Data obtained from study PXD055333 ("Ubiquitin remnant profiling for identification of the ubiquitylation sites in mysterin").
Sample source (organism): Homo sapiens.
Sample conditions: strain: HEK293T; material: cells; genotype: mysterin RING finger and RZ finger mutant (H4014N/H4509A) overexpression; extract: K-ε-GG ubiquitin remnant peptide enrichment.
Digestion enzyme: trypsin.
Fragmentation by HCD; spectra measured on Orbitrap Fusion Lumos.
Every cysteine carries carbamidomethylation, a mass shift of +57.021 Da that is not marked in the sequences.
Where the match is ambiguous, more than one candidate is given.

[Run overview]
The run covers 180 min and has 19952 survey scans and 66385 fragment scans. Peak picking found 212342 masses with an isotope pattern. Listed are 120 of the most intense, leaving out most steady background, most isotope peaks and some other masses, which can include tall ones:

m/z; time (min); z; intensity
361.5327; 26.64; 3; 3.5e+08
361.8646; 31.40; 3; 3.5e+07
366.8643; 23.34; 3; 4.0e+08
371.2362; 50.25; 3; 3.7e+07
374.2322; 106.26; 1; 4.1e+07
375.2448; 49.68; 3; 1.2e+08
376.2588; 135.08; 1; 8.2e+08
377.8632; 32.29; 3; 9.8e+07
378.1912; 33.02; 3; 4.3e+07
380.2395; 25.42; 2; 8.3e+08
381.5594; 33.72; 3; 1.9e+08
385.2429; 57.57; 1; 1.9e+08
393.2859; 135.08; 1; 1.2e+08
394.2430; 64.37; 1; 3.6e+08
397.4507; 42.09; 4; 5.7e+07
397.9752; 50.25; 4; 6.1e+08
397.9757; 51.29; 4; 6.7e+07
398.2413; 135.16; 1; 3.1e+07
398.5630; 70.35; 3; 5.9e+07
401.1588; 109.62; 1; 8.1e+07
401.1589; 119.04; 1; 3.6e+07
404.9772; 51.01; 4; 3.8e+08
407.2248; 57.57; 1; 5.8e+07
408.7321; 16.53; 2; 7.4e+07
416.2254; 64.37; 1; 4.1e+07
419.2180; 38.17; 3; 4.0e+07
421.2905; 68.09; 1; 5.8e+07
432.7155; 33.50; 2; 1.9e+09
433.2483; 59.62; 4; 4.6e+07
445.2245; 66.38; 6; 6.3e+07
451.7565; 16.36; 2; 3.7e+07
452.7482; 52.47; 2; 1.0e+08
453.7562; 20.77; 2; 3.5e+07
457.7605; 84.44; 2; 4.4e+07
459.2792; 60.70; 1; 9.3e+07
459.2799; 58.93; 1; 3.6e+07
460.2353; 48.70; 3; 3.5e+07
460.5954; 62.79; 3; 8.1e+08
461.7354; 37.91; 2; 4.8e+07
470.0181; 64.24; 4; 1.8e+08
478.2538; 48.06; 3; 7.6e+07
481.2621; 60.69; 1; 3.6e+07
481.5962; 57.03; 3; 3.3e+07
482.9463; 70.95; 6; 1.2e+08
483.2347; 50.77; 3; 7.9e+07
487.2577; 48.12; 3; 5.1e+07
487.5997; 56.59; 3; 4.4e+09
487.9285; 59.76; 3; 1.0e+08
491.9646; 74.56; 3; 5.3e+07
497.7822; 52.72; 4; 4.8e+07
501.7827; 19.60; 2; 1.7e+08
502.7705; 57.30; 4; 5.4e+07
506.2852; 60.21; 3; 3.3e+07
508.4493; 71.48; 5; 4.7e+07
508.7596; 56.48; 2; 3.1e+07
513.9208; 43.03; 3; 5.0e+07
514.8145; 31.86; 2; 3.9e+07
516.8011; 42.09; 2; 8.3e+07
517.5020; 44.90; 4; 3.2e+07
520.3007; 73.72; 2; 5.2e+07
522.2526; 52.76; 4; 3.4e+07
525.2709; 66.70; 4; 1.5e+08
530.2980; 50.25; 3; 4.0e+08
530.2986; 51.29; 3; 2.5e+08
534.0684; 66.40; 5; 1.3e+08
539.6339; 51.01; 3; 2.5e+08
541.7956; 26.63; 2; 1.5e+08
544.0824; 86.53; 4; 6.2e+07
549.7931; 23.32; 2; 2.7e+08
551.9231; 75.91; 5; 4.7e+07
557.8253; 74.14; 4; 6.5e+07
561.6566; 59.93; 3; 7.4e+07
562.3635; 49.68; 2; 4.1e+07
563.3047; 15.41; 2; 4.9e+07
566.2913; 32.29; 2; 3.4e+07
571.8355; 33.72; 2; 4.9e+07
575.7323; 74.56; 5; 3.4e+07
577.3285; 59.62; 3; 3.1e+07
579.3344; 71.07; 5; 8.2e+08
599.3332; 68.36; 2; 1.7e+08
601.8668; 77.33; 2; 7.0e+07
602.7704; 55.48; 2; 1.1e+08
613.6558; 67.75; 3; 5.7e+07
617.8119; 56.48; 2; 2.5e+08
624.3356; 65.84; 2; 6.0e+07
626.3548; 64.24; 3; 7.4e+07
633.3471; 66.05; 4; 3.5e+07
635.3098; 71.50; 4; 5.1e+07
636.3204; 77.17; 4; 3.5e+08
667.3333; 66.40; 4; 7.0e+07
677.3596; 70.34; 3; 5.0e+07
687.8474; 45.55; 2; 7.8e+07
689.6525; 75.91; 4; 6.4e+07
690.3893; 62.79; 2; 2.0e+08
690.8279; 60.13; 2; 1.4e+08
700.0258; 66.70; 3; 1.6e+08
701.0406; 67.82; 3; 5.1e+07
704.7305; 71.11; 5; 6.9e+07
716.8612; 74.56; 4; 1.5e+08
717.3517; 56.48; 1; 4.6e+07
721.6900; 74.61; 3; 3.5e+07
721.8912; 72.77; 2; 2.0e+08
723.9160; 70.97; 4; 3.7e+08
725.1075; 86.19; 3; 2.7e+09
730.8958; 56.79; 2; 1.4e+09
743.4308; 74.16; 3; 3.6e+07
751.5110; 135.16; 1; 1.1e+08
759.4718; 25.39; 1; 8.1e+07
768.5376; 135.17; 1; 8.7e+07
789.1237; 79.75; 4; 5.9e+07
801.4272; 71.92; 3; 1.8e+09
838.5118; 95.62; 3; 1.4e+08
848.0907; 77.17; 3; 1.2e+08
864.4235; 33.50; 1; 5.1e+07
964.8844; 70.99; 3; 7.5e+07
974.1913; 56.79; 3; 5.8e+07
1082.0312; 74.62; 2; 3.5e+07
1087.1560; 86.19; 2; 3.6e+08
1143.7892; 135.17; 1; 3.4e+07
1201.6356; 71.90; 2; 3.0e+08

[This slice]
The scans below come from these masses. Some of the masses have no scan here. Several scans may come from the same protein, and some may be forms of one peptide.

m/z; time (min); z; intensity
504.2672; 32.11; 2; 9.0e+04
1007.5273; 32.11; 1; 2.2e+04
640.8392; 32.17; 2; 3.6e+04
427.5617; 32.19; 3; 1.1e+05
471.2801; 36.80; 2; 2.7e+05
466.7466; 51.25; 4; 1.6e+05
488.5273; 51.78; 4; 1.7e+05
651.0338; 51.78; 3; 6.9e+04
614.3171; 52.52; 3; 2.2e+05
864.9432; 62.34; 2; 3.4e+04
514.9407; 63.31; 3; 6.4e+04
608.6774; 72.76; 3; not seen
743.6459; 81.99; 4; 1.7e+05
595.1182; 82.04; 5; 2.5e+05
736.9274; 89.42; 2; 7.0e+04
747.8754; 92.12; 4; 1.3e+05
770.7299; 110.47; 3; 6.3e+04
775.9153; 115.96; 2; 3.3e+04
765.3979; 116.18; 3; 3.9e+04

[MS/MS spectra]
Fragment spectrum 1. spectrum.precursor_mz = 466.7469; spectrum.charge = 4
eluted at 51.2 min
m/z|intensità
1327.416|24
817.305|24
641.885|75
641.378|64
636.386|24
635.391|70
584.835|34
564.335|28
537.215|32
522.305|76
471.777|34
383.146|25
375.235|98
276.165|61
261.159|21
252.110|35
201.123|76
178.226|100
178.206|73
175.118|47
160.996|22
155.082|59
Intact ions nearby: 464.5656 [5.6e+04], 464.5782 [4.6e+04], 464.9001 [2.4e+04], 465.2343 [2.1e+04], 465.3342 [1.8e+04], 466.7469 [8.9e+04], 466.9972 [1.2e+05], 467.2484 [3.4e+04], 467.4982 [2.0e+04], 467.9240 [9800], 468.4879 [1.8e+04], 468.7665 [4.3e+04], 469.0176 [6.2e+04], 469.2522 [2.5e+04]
Ion assignments:
175.118	y1 +R
276.165	y2 +T
375.235	y3 +V
522.305	y4 +F
635.391	y5 +L
564.335	y8++ +HLK(+114.04)
641.378	y10++ +PG
155.082	PG internal
201.123	VT internal
252.110	NH internal
261.159	LF internal
641.885	y10++ isotope
Sequence: EAMNHPGHLK(+114.04)LFVTR
Match confidence: secure
Other contenders: -

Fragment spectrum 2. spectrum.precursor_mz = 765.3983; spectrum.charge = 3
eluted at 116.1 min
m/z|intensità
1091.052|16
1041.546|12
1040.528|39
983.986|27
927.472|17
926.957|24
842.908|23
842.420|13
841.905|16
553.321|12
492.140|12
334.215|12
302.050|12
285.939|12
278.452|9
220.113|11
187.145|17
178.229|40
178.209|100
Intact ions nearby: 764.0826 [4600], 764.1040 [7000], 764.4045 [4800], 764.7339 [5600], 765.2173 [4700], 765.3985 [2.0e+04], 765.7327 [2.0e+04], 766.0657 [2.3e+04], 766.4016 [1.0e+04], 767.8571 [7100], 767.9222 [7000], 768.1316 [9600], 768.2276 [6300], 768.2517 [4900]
Ion assignments:
841.905	y12++
926.957	y14++ +GI
983.986	y15++ +N
1040.528	y16++ +L
1091.052	y17++ +T
187.145	a2
Sequence: ITLNGIYQFIMDRFPFYR
Match confidence: probable
Other contenders: -

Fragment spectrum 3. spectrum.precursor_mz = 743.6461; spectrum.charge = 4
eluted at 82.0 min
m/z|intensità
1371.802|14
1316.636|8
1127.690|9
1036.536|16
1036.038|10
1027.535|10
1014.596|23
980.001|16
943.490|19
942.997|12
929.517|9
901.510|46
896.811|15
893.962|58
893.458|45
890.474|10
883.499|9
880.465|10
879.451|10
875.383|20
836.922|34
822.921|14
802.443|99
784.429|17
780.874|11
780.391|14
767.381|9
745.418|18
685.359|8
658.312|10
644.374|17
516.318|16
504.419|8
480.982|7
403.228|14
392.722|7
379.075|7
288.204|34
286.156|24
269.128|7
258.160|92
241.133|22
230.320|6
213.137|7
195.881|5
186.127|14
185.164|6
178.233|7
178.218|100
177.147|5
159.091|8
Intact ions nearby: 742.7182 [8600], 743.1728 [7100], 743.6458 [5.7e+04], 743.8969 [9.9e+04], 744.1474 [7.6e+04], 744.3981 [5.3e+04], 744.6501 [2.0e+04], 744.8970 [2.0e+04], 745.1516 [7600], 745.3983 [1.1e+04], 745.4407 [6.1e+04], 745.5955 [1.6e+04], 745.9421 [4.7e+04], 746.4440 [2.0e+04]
Ion assignments:
288.204	y2 +LR
403.228	y3 +D
516.318	y4 +I
644.374	y5 +Q
745.418	y6 +T
802.443	y7 +G
901.510	y8 +V
1014.596	y9 +L
1127.690	y10 +L
1371.802	y12 +PF
286.156	b2 +WV
1036.038	b16++
784.429	y7-H2O
392.722	y7-H2O++
883.499	y8-H2O
258.160	a2
159.091	W immonium
1036.536	b16++ isotope
Sequence: WVPEITHHCPK(+114.04)TPFLLVGTQIDLR
Match confidence: probable
Other contenders: -

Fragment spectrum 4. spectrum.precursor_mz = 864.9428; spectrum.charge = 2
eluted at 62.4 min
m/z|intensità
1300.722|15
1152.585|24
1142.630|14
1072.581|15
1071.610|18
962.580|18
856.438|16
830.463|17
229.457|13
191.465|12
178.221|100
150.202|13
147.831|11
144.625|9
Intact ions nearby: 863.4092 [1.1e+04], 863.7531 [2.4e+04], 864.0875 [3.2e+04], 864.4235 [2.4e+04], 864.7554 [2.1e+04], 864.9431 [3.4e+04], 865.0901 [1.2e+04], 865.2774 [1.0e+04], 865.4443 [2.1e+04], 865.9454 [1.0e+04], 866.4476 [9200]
Ion assignments:
830.463	y6
1071.610	y9 +AAV
1142.630	y10 +A
1300.722	y12 +GT
856.438	p-NH3++
Sequence: EGGGGAGTAAAVLGGWK(+114.04)R
Match confidence: uncertain
Other contenders: -

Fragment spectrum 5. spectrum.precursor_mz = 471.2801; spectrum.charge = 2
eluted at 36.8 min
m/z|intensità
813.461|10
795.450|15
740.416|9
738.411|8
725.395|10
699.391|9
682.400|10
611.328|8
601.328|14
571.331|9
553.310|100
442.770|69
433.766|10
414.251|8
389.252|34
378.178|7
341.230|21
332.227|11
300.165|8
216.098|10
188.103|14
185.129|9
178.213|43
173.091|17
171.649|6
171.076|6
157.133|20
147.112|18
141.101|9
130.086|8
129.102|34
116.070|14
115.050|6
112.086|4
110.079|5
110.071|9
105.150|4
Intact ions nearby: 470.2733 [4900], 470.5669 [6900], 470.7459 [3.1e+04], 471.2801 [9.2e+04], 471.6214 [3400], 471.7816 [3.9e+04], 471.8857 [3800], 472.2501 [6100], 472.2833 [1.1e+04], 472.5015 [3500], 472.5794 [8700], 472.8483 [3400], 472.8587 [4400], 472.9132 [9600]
Ion assignments:
147.112	y1 +K
389.252	y2 +K(+114.04)
601.328	y4 +DP
185.129	b2 +AL
341.230	b3 +R
553.310	b5 +DP
795.450	b6 +K(+114.04)
129.102	y1-H2O
130.086	y1-NH3
157.133	a2
611.328	RDPK(+114.04) internal
112.086	R-NH3 immonium
Sequence: ALRDPK(+114.04)K
Match confidence: outside chance
Other contenders: ALRPDK(+114.04)K, outside chance

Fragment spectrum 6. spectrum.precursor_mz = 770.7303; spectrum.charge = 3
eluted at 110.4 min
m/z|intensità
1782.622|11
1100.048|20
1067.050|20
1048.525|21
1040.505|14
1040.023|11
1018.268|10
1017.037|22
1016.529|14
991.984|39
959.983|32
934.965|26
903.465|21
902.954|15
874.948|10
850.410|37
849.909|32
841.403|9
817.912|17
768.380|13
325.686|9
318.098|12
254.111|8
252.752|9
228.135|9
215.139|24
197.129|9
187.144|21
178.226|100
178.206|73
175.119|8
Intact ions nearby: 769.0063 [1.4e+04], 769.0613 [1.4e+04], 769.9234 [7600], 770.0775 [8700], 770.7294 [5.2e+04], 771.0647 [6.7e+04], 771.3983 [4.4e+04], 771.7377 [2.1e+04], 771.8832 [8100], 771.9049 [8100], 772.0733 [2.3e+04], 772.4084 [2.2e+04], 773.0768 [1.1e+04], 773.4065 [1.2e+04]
Against scan 2, this peptide measures about 16.00 Da heavier. Moved by the same mass, divided by the ion's charge: that scan's y12++ to 849.909, y14++ to 934.965, y15++ to 991.984, y16++ to 1048.525.
Ion assignments:
175.119	y1 +R
768.380	y11++
849.909	y12++ +Y
934.965	y14++ +GI
991.984	y15++ +N
1048.525	y16++ +L
215.139	b2 +IT
817.912	y12-CH4SO++
841.403	y12-NH3++
959.983	y15-CH4SO++
1016.529	y16-CH4SO++
197.129	b2-H2O
187.144	a2
850.410	y12++ isotope
1017.037	y16-CH4SO++ isotope
Sequence: ITLNGIYQFIM(+15.99)DRFPFYR
Match confidence: probable
Other contenders: -

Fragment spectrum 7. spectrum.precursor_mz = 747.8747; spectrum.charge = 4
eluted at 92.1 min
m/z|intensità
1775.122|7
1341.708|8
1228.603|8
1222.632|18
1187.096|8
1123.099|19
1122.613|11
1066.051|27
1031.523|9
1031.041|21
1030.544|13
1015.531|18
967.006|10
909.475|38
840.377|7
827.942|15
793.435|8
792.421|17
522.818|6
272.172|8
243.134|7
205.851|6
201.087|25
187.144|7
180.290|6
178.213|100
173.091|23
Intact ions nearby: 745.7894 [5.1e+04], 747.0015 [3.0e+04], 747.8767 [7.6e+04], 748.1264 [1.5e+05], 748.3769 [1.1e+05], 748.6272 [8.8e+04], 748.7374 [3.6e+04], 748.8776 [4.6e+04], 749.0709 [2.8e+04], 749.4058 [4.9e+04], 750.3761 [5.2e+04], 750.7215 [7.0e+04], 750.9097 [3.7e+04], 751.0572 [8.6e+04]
Ion assignments:
1228.603	y11
1341.708	y12 +L
792.421	y13++ +K(+114.04)
827.942	y14++ +A
909.475	y15++ +Y
1030.544	y17++ +EI
1066.051	y18++ +A
1122.613	y19++ +L
1187.096	y20++ +E
1222.632	y21++ +A
201.087	b2 +AE
840.377	b9-H2O
173.091	a2
243.134	EL internal
1031.041	y17++ isotope
Sequence: AEGSEAAELAEIYAK(+114.04)LEEIEADKAPAR
Match confidence: probable
Other contenders: -

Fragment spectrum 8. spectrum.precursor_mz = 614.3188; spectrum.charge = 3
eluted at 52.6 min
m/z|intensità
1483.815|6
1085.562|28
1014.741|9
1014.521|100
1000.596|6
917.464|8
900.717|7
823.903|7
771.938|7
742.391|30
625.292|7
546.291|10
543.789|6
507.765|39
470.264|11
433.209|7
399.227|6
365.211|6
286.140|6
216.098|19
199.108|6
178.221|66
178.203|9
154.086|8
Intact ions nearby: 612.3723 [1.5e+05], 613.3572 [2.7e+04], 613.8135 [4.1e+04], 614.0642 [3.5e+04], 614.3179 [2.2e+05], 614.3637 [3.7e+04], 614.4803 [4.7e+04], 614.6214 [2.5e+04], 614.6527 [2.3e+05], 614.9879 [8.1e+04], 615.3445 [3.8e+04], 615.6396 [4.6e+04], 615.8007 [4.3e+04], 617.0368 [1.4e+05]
Ion assignments:
433.209	y3 +REE
546.291	y4 +L
917.464	y6 +EK(+114.04)
1014.521	y7 +P
507.765	y7++
1085.562	y8 +A
742.391	y12++
625.292	b7-H2O
199.108	PT internal
216.098	SQ internal
286.140	PTS internal
399.227	PTSL internal
470.264	PTSLA internal
Sequence: AASQPTSLAPEK(+114.04)LREE
Match confidence: probable
Other contenders: -

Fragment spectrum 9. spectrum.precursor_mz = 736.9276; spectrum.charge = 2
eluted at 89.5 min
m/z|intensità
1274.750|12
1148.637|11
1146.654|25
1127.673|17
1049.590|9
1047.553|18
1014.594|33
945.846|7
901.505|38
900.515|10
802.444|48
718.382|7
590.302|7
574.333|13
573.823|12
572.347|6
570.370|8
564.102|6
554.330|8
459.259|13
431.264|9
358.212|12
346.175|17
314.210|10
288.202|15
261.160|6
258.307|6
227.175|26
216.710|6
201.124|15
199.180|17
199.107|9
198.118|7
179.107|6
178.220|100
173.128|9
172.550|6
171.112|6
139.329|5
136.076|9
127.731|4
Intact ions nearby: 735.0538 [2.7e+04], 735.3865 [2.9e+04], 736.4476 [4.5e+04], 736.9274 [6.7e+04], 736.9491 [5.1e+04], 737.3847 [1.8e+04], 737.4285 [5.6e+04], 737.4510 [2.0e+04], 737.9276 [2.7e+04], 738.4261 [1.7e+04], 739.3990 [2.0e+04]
Relative to scan 3, the neutral mass is about 1498.71 Da lighter. The peaks in common include scan 3's y2, y7, y8, y9 and y10.
Ion assignments:
288.202	y2 +LR
802.444	y7
901.505	y8 +V
1014.594	y9 +L
1127.673	y10 +L
1274.750	y11 +F
199.107	b2 +TP
346.175	b3 +F
459.259	b4 +L
572.347	b5 +L
554.330	b5-H2O
171.112	a2
431.264	a4
358.212	PFL internal
Sequence: TPFLLVGTQIDLR
Match confidence: secure
Other contenders: -

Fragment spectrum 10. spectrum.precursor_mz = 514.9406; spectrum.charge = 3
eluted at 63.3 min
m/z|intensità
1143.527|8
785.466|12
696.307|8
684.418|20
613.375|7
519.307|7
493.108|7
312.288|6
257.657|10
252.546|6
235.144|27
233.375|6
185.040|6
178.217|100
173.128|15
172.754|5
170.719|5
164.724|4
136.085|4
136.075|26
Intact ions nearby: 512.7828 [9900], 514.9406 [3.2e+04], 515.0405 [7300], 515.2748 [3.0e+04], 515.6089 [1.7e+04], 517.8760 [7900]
Ion assignments:
257.657	y3++ +PK(+114.04)R
613.375	y4 +V
684.418	y5 +A
785.466	y6 +T
235.144	a2
136.075	Y immonium
Sequence: YVFSNFTAVPK(+114.04)R
Match confidence: probable
Other contenders: -

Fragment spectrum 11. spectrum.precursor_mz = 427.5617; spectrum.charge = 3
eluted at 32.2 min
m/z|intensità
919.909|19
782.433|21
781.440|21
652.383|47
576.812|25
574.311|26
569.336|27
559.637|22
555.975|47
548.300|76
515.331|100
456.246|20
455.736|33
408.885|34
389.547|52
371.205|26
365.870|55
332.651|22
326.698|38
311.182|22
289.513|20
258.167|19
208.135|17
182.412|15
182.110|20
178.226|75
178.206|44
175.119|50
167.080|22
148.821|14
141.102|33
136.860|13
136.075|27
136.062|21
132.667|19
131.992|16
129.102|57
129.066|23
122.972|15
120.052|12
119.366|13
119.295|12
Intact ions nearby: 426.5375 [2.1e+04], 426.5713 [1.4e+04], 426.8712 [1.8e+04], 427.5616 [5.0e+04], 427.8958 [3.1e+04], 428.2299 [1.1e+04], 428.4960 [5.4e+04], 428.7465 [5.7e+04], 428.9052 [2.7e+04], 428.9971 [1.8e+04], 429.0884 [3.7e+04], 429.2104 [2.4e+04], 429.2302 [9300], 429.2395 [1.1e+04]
Ion assignments:
175.119	y1 +R
515.331	y5
258.167	y5++
652.383	y6 +H
326.698	y6++
781.440	y7 +E
455.736	y8++ +E
576.812	y9++ +K(+114.04)
129.066	b2 +GA
371.205	b3 +K(+114.04)
Sequence: GAK(+114.04)EEHGGLIR
Match confidence: secure
Other contenders: -

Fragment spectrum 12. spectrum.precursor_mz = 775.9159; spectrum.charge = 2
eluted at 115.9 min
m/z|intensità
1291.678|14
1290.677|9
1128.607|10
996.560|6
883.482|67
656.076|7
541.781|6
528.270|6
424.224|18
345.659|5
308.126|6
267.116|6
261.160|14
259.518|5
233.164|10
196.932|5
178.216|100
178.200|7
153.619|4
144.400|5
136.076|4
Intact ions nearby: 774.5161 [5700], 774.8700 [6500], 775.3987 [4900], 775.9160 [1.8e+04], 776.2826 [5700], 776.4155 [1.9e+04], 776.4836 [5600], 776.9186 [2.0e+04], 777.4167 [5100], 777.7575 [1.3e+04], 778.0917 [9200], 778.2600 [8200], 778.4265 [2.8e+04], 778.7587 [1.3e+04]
Ion assignments:
883.482	y7
996.560	y8 +I
1290.677	y10 +YM
261.160	b2 +LF
424.224	b3 +Y
233.164	a2
136.076	Y immonium
1291.678	y10 isotope
Sequence: LFYMIPVFFAFR
Match confidence: probable
Other contenders: -

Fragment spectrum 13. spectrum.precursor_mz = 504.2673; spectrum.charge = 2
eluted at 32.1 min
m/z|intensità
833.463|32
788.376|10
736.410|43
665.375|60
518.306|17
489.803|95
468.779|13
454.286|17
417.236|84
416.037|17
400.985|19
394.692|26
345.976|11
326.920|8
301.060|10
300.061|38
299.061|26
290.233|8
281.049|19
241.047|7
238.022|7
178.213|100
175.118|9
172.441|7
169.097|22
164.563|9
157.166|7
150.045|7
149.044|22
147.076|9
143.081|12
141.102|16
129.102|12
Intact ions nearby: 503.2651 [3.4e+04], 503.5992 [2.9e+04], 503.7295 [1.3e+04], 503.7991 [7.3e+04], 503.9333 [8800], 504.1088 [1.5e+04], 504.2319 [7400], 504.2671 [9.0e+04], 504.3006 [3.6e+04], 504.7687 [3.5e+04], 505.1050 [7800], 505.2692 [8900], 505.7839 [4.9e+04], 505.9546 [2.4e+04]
Ion assignments:
175.118	y1 +R
518.306	y3 +TK(+114.04)
665.375	y4 +F
736.410	y5 +A
833.463	y6 +P
417.236	y6++
147.076	a2
Sequence: SSPAFTK(+114.04)R
Match confidence: secure
Other contenders: -

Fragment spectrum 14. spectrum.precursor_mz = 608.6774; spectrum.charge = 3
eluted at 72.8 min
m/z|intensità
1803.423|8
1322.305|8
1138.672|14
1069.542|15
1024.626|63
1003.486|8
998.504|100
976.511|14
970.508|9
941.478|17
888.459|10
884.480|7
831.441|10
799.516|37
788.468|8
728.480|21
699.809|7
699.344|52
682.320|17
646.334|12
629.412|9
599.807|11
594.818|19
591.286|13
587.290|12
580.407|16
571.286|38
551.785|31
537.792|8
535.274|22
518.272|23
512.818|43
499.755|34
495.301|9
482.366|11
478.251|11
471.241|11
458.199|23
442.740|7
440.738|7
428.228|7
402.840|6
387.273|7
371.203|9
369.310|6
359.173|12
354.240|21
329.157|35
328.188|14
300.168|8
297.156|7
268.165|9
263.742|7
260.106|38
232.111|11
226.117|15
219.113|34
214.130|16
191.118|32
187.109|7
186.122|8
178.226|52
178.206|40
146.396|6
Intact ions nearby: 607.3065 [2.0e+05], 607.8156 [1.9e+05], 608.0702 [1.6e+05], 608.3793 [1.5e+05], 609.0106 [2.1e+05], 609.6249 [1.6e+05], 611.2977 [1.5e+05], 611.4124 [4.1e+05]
Ion assignments:
387.273	y3 +VLR
629.412	y4 +K(+114.04)
728.480	y5 +V
799.516	y6 +A
1024.626	y8 +PQ
512.818	y8++
1138.672	y9 +N
260.106	b2 +VC
359.173	b3 +V
587.290	b5 +LD
232.111	a2
297.156	PQA internal
328.188	VLD internal
Sequence: VCVLDVNPQAVK(+114.04)VLR
Match confidence: secure
Other contenders: -

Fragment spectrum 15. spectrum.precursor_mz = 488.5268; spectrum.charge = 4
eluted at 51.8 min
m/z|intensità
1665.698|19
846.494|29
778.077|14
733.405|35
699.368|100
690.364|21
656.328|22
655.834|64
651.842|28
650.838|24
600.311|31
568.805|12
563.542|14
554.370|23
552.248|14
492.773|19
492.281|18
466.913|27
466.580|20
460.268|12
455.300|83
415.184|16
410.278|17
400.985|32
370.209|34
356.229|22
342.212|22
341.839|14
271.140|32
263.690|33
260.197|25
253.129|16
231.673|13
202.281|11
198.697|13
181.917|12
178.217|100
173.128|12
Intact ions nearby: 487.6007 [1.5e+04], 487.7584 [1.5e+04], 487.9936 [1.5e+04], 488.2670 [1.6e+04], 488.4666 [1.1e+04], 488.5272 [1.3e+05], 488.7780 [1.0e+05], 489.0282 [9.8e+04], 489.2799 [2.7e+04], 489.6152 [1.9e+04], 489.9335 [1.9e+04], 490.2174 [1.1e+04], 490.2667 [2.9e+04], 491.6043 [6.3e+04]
Ion assignments:
260.197	y2 +LK
733.405	y6
846.494	y7 +I
492.281	y8++ +H
600.311	y10++ +TD
650.838	y11++ +T
699.368	y12++ +P
466.580	y12+++
356.229	b2 +LK(+114.04)
455.300	b3 +V
554.370	b4 +V
690.364	y12-H2O++
342.212	K(+114.04)V internal
415.184	PTTD internal
466.913	y12+++ isotope
Sequence: LK(+114.04)VVPTTDHIDTEKLK
Match confidence: secure
Other contenders: -

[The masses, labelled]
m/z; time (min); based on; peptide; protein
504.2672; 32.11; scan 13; SSPAFTK(+114.04)R; YOD1
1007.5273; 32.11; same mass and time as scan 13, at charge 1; SSPAFTK(+114.04)R; YOD1
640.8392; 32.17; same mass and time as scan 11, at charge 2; GAK(+114.04)EEHGGLIR; U2AF2
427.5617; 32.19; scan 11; GAK(+114.04)EEHGGLIR; U2AF2
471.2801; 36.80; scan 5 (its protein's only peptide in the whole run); ALRDPK(+114.04)K (only a guess); HSD3B2, if the peptide is right (rests on one peptide)
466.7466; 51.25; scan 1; EAMNHPGHLK(+114.04)LFVTR; DHFR
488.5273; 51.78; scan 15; LK(+114.04)VVPTTDHIDTEKLK; TIPRL
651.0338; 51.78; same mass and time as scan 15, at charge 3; LK(+114.04)VVPTTDHIDTEKLK; TIPRL
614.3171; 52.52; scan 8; AASQPTSLAPEK(+114.04)LREE; MBOAT7
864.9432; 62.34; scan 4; EGGGGAGTAAAVLGGWK(+114.04)R (uncertain); PLEKHH3, if the peptide is right
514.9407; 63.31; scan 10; YVFSNFTAVPK(+114.04)R; TSC2
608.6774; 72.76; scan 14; VCVLDVNPQAVK(+114.04)VLR; MPP2
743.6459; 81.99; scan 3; WVPEITHHCPK(+114.04)TPFLLVGTQIDLR; CDC42
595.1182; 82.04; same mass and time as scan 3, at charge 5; WVPEITHHCPK(+114.04)TPFLLVGTQIDLR; CDC42
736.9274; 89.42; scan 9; TPFLLVGTQIDLR; CDC42
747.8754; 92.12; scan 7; AEGSEAAELAEIYAK(+114.04)LEEIEADKAPAR; ABCF3
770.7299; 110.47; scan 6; ITLNGIYQFIM(+15.99)DRFPFYR; FOXC1 (or a close relative)
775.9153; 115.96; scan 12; LFYMIPVFFAFR; MBOAT7
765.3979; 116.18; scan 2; ITLNGIYQFIMDRFPFYR; FOXC1 (or a close relative)

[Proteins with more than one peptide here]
- Scans 3 and 9: 2 peptides of Cell division control protein 42 homolog (CDC42, P60953). These scans cover residues 97-120 of its 191 residues.
- Scans 8 and 12: 2 peptides of Membrane-bound acylglycerophosphatidylinositol O-acyltransferase MBOAT7 (MBOAT7, Q96N66). These scans cover residues 231-242 and 457-472 of its 472 residues.